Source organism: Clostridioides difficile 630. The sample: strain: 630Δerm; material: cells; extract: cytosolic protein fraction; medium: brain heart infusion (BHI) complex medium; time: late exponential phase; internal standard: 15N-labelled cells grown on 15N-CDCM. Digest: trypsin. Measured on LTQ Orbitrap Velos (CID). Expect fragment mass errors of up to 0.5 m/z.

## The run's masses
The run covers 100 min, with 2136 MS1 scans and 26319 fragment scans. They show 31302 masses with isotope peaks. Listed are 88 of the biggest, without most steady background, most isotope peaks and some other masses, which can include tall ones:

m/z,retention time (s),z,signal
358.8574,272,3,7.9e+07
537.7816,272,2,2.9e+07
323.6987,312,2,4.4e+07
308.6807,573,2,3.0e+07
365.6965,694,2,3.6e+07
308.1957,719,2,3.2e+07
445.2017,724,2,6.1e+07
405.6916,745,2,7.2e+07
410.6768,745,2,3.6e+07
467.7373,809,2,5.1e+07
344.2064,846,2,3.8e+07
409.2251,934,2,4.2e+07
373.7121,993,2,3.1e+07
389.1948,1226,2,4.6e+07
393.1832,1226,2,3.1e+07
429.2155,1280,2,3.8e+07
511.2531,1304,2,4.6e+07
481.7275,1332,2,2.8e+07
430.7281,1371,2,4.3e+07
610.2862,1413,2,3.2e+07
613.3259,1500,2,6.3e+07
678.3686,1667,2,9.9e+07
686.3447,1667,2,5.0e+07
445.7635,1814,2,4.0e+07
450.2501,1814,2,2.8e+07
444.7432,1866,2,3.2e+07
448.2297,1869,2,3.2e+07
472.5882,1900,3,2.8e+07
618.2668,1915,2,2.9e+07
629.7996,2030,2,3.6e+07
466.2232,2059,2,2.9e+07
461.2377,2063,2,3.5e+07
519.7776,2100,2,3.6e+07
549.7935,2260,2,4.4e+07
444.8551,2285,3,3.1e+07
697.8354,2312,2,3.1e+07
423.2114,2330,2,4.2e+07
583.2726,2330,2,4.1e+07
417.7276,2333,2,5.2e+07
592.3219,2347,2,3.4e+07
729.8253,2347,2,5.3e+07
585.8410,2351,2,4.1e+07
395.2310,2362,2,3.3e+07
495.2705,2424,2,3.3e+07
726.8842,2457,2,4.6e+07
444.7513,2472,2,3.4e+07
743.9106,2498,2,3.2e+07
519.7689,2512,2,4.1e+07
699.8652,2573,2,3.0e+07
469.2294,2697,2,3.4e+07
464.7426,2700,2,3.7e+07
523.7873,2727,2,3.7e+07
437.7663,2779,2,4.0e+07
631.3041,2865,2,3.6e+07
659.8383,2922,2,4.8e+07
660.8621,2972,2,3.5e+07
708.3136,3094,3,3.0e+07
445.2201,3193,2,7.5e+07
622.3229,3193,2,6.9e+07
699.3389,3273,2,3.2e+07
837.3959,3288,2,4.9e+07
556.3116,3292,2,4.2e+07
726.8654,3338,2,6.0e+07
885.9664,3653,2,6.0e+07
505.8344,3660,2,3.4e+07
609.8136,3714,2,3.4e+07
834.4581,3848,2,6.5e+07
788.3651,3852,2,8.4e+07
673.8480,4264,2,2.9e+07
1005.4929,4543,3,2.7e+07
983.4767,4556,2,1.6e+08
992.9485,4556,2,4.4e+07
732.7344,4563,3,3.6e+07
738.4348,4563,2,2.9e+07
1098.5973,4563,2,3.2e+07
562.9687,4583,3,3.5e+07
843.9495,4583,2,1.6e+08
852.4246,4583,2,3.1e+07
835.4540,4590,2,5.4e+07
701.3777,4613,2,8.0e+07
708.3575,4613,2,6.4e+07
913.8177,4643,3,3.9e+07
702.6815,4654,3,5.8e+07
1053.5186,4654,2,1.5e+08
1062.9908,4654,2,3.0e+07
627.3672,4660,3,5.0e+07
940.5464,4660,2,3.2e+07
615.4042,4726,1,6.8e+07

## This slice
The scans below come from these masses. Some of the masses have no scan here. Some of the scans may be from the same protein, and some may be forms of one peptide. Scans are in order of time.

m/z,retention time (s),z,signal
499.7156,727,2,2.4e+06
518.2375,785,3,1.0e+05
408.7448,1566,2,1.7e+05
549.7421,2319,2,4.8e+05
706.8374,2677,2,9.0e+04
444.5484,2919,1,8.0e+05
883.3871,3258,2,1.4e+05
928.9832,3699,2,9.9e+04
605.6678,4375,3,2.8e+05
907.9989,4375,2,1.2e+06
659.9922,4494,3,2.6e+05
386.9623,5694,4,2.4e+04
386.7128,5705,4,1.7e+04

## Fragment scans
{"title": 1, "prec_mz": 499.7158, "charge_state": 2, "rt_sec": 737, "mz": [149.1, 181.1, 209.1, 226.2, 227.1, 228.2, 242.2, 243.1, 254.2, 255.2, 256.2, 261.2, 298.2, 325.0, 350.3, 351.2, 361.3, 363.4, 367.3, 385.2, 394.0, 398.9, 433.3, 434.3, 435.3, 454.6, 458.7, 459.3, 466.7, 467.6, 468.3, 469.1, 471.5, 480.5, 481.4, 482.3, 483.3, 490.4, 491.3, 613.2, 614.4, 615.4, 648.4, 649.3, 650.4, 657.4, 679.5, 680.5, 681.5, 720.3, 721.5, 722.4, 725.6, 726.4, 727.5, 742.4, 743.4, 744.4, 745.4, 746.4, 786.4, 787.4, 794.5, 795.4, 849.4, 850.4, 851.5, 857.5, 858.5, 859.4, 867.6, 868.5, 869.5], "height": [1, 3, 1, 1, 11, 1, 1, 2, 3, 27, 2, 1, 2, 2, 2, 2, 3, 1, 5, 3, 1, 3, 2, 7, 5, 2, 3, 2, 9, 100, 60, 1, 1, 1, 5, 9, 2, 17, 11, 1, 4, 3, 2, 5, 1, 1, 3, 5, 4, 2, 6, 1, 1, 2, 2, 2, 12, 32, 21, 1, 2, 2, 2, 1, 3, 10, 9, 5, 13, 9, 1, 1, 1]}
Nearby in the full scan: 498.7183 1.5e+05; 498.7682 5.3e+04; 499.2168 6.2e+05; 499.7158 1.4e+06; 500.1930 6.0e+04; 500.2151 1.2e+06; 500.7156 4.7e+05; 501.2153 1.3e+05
Best candidate: no confident match

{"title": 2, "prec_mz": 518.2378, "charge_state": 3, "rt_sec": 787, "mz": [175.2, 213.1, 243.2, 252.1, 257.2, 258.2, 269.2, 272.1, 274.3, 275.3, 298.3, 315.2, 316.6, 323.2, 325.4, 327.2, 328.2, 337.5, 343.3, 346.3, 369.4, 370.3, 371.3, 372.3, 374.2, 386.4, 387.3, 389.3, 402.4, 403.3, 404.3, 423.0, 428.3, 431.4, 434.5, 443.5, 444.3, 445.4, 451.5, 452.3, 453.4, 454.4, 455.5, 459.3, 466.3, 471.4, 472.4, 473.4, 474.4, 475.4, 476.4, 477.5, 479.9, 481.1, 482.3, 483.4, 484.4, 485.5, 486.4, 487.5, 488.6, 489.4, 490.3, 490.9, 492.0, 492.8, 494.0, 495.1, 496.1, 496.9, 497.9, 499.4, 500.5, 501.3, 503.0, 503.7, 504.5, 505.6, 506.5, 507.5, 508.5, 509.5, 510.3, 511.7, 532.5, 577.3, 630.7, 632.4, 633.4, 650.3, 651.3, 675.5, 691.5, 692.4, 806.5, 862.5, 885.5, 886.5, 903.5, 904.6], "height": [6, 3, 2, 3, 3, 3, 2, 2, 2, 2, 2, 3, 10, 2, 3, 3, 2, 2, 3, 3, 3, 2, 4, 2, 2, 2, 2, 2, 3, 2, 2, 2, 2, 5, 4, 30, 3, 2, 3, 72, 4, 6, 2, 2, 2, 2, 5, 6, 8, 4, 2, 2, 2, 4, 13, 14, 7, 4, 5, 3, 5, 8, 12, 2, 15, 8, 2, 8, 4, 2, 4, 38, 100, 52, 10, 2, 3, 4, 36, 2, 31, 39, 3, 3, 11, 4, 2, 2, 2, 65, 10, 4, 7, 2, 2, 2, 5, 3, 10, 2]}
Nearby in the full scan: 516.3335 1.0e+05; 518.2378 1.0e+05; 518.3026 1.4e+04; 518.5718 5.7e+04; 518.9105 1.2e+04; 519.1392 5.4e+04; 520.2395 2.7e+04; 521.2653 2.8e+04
Best candidate: HNAPTEPDNSGSAAGK, near certain, 99%
Source protein: N-acetylmuramoyl-L-alanine amidase,autolysin cwp6 (cwp6, Q183L9)
Assigned peaks: 452.3 [y10++], 650.3 [b6], 443.5 [y10-H2O++], 490.3 [y6], 532.5 [b10++], 903.5 [y10], 691.5 [y8], 577.3 [y7], 252.1 [b2], 275.3 [y3], 904.6 [y10 13C], 323.2 [b3], 692.4 [y8 13C]

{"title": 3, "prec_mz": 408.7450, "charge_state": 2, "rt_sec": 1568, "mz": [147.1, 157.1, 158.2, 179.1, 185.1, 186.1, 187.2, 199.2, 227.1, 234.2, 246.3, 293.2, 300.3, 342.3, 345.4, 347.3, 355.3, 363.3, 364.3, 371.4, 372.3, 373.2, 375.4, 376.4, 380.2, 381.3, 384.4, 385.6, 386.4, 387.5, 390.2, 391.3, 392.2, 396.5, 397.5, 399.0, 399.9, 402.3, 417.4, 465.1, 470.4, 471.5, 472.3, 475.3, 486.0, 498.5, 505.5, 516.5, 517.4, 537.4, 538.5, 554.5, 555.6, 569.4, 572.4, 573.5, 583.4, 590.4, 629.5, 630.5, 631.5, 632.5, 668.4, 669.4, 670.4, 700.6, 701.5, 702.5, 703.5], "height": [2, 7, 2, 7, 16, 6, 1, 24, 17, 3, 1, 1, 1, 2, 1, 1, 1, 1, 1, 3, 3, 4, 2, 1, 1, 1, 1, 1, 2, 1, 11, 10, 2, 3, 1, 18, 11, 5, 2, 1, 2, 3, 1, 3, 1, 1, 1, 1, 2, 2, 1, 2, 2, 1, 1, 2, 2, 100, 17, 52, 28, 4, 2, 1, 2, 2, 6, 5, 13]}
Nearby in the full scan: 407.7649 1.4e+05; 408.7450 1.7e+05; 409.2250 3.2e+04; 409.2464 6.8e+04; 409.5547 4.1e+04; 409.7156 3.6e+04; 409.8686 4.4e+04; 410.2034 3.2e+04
Best candidate: IIDQISK, near certain, 99%
Source protein: N-acetylmuramoyl-L-alanine amidase,autolysin cwp6 (cwp6, Q183L9)
Assigned peaks: 590.4 [y5], 199.2 [a2], 227.1 [b2], 703.5 [y6], 475.3 [y4], 234.2 [y2], 670.4 [b6]

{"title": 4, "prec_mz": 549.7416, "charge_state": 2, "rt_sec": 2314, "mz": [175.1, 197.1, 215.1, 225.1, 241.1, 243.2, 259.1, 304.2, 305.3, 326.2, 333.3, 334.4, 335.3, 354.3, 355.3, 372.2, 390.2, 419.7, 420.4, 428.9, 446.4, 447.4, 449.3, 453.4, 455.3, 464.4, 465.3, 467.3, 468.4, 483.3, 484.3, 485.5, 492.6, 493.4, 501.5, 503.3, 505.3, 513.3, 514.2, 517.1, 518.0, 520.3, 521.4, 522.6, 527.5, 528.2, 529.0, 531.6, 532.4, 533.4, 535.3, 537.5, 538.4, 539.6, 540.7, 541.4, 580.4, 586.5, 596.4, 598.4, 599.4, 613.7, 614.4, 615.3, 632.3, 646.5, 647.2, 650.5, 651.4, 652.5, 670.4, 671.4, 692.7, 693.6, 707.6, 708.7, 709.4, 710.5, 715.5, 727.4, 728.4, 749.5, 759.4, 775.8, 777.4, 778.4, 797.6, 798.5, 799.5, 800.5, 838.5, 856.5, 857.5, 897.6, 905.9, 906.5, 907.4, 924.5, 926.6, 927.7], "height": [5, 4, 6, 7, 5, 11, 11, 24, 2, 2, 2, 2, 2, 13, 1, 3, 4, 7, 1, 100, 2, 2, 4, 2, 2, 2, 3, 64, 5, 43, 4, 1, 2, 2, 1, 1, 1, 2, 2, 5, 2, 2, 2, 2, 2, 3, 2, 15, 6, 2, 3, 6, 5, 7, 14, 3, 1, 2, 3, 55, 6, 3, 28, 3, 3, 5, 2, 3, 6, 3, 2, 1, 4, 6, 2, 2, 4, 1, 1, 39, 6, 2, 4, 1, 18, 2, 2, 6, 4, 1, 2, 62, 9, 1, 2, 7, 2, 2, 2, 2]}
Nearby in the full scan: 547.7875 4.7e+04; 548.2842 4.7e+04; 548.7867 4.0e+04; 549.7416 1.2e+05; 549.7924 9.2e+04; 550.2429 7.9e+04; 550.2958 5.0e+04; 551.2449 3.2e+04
Best candidate: ELEEMYER, near certain, 99%
Source protein: Phosphate butyryltransferase (ptb, Q18CK4)
Assigned peaks: 428.9 [y6++], 467.3 [y3], 856.5 [y6], 598.4 [y4], 483.3 [b4-H2O], 727.4 [y5], 614.4 [b5-H2O], 304.2 [y2], 777.4 [b6-H2O], 540.7 [p-H2O++], 354.3 [b3-H2O], 243.2 [b2], 857.5 [y6 13C], 225.1 [b2-H2O], 906.5 [b7-H2O], 215.1 [a2], 599.4 [y4 13C], 728.4 [y5 13C], 468.4 [y3 13C], 175.1 [y1], 484.3 [b4-H2O 13C], 709.4 [y5-H2O], 449.3 [y3-H2O], 632.3 [b5], 372.2 [b3], 615.3 [b5-H2O 13C], 778.4 [b6-H2O 13C], 924.5 [b7], 907.4 [b7-H2O 13C], 710.5 [y5-H2O 13C], 355.3 [b3-H2O 13C]

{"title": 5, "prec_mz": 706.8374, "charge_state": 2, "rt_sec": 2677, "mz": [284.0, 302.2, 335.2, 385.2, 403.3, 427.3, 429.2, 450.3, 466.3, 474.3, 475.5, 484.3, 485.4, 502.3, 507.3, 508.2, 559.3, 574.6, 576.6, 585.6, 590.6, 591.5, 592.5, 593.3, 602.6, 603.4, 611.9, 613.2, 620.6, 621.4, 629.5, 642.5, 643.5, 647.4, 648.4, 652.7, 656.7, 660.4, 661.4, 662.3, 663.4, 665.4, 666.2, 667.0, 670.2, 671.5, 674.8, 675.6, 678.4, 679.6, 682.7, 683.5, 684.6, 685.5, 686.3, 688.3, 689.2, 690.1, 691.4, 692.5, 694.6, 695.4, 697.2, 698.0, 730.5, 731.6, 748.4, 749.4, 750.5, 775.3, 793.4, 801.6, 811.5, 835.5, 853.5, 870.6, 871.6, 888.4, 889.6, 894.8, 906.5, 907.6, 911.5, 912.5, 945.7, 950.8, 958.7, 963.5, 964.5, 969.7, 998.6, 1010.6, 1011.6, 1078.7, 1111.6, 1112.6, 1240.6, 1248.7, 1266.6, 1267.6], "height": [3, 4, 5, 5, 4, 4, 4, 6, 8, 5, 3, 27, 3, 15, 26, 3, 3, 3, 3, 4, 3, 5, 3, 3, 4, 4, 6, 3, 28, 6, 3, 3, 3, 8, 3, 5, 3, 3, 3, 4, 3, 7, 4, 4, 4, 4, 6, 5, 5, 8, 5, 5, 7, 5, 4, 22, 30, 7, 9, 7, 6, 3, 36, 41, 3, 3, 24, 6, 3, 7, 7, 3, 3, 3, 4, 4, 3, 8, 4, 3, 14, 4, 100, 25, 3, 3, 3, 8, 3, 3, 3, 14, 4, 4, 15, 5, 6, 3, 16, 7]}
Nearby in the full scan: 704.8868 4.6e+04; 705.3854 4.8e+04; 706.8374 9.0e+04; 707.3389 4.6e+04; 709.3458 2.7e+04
Best candidate: TAETVYQIGDGMK, near certain, 99%
Source protein: N-acetylmuramoyl-L-alanine amidase,autolysin cwp6 (cwp6, Q183L9)
Assigned peaks: 911.5 [y8], 698.0 [p-H2O++], 484.3 [b5-H2O], 507.3 [y5], 912.5 [y8 13C], 748.4 [y7], 1266.6 [b12], 1111.6 [y10], 502.3 [b5], 1010.6 [y9], 906.5 [b8], 888.4 [b8-H2O], 963.5 [b9], 665.4 [b6], 775.3 [b7-H2O], 793.4 [b7], 1267.6 [b12 13C], 1240.6 [y11], 450.3 [y4], 749.4 [y7 13C], 1112.6 [y10 13C], 385.2 [b4-H2O], 474.3 [a5], 335.2 [y3], 302.2 [b3], 403.3 [b4], 1011.6 [y9 13C], 907.6 [b8 13C], 485.4 [b5-H2O 13C], 508.2 [y5 13C], 964.5 [b9 13C], 1248.7 [b12-H2O], 730.5 [y7-H2O]

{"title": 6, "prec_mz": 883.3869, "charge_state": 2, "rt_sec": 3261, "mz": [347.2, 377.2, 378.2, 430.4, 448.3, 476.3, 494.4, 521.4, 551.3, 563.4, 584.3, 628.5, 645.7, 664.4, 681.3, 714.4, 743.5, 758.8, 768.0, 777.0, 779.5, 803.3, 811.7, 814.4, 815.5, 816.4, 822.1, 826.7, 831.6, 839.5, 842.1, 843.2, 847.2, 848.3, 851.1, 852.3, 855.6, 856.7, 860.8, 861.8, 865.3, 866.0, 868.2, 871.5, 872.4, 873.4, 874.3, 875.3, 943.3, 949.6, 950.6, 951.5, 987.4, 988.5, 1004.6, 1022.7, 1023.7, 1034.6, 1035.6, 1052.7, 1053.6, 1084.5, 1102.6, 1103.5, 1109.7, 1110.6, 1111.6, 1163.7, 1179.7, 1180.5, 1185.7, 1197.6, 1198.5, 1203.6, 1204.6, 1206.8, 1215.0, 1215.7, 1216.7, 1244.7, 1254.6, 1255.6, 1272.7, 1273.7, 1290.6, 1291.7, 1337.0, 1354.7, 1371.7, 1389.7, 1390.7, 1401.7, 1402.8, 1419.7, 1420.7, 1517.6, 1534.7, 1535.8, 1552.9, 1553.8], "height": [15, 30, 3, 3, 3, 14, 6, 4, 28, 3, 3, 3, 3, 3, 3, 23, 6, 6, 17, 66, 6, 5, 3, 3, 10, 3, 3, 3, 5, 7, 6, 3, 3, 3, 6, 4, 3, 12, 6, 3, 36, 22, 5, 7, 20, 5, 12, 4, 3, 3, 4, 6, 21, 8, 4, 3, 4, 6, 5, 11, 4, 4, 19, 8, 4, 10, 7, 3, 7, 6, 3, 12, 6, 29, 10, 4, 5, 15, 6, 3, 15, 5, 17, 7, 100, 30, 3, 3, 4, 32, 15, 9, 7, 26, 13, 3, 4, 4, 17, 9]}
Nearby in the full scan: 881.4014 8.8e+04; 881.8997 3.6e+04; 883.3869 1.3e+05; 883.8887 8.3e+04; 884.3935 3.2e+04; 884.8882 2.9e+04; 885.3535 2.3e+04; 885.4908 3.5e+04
Best candidate: NVYVSTDDGTYGFN(+0.98)GR, near certain, 98%
Source protein: Ferredoxin--NADP(+) reductase subunit alpha (CD630_15360, Q18C55)
Assigned peaks: 1290.6 [y12], 777.0 [y14++], 1389.7 [y13], 377.2 [b3], 1291.7 [y12 13C], 1203.6 [y11], 551.3 [y5], 1419.7 [b13], 714.4 [y6], 987.4 [y9], 872.4 [y8], 1102.6 [y10], 768.0 [y14-H2O++], 1272.7 [b12], 1552.9 [y14], 347.2 [y3], 1215.7 [b11], 1390.7 [y13 13C], 1254.6 [b12-H2O], 476.3 [b4], 1420.7 [b13 13C], 874.3 [p-H2O++], 1197.6 [b11-H2O], 1052.7 [b10], 1204.6 [y11 13C], 815.5 [y7], 1553.8 [y14 13C], 1401.7 [b13-H2O], 1103.5 [y10 13C], 988.5 [y9 13C], 1402.8 [b13-H2O 13C], 1273.7 [b12 13C], 1216.7 [b11 13C], 951.5 [b9], 1034.6 [b10-H2O], 779.5 [b7], 873.4 [y8 13C], 1053.6 [b10 13C], 1084.5 [y10-H2O], 1371.7 [y13-H2O], 563.4 [b5], 448.3 [a4], 816.4 [y7 13C], 378.2 [b3 13C], 664.4 [b6]

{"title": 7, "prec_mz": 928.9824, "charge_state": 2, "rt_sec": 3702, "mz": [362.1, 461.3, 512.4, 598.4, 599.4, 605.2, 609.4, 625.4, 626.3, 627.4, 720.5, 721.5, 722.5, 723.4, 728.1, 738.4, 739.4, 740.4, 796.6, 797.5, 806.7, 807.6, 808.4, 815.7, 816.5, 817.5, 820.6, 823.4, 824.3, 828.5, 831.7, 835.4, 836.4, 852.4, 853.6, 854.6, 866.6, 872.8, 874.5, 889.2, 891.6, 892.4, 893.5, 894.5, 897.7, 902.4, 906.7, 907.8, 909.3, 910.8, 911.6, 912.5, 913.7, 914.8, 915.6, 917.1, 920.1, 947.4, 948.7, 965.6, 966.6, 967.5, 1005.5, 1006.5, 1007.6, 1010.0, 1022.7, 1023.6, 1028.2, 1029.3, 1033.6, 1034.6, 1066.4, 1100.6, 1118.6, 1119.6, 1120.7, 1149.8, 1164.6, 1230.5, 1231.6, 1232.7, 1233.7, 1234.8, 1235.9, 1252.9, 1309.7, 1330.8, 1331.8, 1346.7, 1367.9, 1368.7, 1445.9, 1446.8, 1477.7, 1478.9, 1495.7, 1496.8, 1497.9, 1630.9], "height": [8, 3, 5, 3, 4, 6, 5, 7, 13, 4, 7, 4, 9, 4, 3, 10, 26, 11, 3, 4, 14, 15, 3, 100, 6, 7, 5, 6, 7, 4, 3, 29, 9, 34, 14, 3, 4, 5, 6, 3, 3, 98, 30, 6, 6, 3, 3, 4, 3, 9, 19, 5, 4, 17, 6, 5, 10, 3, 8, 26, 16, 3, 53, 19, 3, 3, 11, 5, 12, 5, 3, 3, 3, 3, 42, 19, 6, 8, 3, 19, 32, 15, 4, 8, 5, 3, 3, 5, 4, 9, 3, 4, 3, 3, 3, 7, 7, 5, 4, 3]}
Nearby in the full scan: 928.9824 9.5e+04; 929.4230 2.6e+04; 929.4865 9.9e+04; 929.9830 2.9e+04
Best candidate: LNPSDVIIIGDDGSVSQK, near certain, 99%
Source protein: N-acetylmuramoyl-L-alanine amidase,autolysin cwp6 (cwp6, Q183L9)
Assigned peaks: 815.7 [y16++], 892.4 [y9], 1005.5 [y10], 1118.6 [y11], 852.4 [b8], 1231.6 [y12], 893.5 [y9 13C], 835.4 [y8], 965.6 [b9], 739.4 [b7], 1006.5 [y10 13C], 966.6 [b9 13C], 1232.7 [y12 13C], 853.6 [b8 13C], 626.3 [b6], 1022.7 [b10], 740.4 [b7 13C], 920.1 [p-H2O++], 836.4 [y8 13C], 722.5 [b7-NH3], 362.1 [y3], 1478.9 [b15-NH3], 1495.7 [b15], 720.5 [y7], 874.5 [y9-H2O], 1023.6 [b10 13C], 1330.8 [y13], 1496.8 [b15 13C], 609.4 [b6-NH3], 1368.7 [a14], 1331.8 [y13 13C], 627.4 [b6 13C], 1445.9 [y14], 1446.8 [y14 13C], 598.4 [a6], 1309.7 [b13], 1100.6 [y11-H2O], 461.3 [y4]

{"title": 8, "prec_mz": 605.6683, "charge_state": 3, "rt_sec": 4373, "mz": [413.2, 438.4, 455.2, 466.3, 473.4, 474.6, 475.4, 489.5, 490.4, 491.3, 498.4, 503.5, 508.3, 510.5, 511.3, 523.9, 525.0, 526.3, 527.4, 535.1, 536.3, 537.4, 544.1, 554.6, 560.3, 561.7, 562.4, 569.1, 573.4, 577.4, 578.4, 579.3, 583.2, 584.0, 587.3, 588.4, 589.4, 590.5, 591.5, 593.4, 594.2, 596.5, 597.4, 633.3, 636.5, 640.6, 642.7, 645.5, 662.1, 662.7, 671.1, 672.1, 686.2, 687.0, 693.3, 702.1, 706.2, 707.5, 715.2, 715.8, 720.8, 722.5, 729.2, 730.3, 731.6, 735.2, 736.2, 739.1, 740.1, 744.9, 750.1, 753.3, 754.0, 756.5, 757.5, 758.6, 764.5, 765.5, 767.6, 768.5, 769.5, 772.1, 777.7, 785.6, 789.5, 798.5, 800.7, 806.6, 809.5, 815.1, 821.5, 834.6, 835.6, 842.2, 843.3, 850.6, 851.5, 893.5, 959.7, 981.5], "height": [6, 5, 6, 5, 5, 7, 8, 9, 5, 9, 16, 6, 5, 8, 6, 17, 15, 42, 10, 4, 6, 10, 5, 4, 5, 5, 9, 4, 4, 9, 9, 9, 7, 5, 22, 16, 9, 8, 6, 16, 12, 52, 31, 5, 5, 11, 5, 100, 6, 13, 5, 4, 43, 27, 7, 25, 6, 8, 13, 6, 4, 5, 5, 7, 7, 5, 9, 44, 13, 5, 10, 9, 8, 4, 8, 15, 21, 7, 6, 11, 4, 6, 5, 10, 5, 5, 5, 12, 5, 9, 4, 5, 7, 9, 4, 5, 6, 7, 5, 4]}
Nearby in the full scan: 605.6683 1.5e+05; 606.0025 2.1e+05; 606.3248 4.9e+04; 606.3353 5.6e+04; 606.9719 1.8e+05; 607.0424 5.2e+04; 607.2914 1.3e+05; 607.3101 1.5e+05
Best candidate: ADILLAPDIEGGNILYK, near certain, 99%
Source protein: Phosphate butyryltransferase (ptb, Q18CK4)
Assigned peaks: 645.5 [y12++], 526.3 [b5 or b10++], 702.1 [y13++], 764.5 [y7], 758.6 [y14++], 640.6 [b13++], 815.1 [y15++], 893.5 [y8], 765.5 [y7 13C], 413.2 [b4], 536.3 [y4], 809.5 [b8]

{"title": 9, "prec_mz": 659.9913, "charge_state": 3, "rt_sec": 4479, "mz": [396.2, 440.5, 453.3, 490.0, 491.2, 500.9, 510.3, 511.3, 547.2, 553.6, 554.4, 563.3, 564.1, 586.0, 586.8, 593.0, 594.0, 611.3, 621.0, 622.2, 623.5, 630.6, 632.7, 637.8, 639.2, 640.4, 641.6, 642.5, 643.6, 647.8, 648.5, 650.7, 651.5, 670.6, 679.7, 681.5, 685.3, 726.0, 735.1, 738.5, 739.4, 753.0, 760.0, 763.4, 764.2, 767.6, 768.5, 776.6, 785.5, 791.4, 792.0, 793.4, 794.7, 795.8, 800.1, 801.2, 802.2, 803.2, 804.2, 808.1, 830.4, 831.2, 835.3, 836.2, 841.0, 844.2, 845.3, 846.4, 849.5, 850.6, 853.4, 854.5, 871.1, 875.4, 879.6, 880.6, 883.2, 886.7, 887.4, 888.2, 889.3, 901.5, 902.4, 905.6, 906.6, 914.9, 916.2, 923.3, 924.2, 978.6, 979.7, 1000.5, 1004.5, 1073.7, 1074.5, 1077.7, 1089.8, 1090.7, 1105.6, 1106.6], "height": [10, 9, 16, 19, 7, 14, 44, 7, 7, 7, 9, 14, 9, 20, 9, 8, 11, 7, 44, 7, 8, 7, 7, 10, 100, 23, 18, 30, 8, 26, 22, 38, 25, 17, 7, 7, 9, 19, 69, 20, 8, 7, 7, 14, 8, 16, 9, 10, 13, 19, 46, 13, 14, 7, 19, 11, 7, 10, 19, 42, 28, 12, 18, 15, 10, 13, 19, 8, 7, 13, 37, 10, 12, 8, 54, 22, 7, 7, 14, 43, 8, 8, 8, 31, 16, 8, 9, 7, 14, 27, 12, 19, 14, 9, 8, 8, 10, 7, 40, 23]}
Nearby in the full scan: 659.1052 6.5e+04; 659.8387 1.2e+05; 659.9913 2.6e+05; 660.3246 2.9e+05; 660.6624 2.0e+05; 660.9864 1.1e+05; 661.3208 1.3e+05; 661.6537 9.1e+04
Best candidate: TGNVLSHVAVFDVEGYDR, near certain, 99%
Source protein: Phosphate butyryltransferase (ptb, Q18CK4)
Assigned peaks: 639.2 [y5], 735.1 [b14++], 879.6 [b9], 621.0 [b12++], 510.3 [y4], 853.4 [y7], 978.6 [b10], 880.6 [b9 13C], 738.5 [y6], 586.0 [y10++], 1000.5 [y8], 490.0 [b10++], 804.2 [y14++], 670.6 [b13++], 453.3 [y3], 763.4 [b15++], 979.7 [b10 13C], 854.5 [y7 13C], 554.4 [b6-H2O or b11-H2O++], 440.5 [b9++], 902.4 [b17++], 739.4 [y6 13C], 511.3 [y4 13C], 622.2 [y5-NH3]

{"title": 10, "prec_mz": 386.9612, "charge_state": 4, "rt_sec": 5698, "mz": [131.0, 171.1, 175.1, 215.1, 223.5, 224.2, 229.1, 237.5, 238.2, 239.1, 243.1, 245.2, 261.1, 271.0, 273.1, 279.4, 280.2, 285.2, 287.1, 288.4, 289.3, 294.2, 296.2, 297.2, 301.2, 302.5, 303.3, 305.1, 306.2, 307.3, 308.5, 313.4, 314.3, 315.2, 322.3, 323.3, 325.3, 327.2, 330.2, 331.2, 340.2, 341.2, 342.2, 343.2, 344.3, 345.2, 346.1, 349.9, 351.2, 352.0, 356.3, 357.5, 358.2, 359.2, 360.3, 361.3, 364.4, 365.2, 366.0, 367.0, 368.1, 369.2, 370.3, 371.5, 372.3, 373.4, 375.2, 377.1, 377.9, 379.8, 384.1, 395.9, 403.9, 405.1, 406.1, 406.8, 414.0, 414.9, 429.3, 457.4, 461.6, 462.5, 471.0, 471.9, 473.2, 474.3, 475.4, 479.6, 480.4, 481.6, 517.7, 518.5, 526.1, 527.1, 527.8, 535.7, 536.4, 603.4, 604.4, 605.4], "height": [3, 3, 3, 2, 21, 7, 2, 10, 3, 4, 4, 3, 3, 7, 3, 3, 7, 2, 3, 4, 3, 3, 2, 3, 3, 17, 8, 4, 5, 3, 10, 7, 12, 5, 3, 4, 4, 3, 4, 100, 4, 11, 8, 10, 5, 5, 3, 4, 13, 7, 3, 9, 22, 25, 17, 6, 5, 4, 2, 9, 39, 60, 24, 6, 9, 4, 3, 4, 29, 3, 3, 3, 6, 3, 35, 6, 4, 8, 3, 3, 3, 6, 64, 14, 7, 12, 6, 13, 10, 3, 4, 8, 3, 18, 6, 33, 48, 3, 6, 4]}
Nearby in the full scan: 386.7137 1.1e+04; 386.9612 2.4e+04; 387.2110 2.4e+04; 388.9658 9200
Best candidate: DINAGMNILKEGLR selected as M+1, very likely, 95%
Source protein: Transposase (KRQ00_002599, A0A9P4DAC3)
Assigned peaks: 535.7 [b10++], 377.9 [y10+++], 474.3 [y4], 343.2 [b3], 175.1 [y1], 229.1 [b2]

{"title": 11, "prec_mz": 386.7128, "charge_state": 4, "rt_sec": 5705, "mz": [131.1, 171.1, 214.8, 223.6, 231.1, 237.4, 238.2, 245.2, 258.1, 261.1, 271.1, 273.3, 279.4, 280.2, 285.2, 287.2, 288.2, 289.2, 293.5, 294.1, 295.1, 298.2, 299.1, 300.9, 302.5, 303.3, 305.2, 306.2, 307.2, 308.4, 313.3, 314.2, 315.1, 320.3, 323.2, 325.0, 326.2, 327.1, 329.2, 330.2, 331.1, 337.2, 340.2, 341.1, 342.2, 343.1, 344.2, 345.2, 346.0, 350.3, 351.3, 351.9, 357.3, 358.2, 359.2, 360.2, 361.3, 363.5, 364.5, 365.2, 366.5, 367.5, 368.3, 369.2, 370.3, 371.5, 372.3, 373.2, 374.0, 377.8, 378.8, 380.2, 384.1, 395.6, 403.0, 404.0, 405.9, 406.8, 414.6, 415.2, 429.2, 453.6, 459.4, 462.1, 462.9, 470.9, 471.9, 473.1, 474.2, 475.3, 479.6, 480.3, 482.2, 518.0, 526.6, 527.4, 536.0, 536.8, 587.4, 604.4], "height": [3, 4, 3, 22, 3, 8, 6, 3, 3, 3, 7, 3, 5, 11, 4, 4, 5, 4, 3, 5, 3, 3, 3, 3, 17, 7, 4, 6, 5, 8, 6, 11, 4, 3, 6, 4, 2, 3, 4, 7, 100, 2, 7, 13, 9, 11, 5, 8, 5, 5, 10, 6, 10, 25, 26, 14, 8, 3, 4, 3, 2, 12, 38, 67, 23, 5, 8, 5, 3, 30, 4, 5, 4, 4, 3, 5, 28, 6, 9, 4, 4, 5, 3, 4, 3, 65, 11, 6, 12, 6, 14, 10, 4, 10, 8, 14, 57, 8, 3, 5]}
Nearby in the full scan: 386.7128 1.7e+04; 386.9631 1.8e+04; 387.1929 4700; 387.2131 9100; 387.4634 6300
Best candidate: DINAGMNILKEGLR, very likely, 95%
Source protein: Transposase (KRQ00_002599, A0A9P4DAC3)
Assigned peaks: 536.0 [b10++], 377.8 [y10+++], 474.2 [y4], 343.1 [b3], 345.2 [y3], 288.2 [y2]

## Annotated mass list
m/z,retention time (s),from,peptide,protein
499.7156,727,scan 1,unknown,-
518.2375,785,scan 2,HNAPTEPDNSGSAAGK,cwp6
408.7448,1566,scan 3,IIDQISK,cwp6
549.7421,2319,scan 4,ELEEMYER,ptb
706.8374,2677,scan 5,TAETVYQIGDGMK,cwp6
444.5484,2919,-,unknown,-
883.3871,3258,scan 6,NVYVSTDDGTYGFN(+0.98)GR,Ferredoxin--NADP(+) reductase subunit alpha (Q18C55)
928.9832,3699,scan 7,LNPSDVIIIGDDGSVSQK,cwp6
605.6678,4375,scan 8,ADILLAPDIEGGNILYK,ptb
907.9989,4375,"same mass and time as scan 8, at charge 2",ADILLAPDIEGGNILYK,ptb
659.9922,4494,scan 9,TGNVLSHVAVFDVEGYDR,ptb
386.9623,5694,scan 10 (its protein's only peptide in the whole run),DINAGMNILKEGLR selected as M+1,Transposase (A0A9P4DAC3) (rests on one peptide)
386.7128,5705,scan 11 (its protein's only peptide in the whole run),DINAGMNILKEGLR,Transposase (A0A9P4DAC3) (rests on one peptide)

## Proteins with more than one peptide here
- Scans 2, 3, 5 and 7: 4 peptides of N-acetylmuramoyl-L-alanine amidase,autolysin cwp6 (cwp6, Q183L9). These scans cover residues 240-257, 361-367, 448-460 and 474-489 of its 675 residues.
- Scans 4, 8 and 9: 3 peptides of Phosphate butyryltransferase (ptb, Q18CK4). These scans cover residues 117-134, 194-201 and 237-253 of its 300 residues.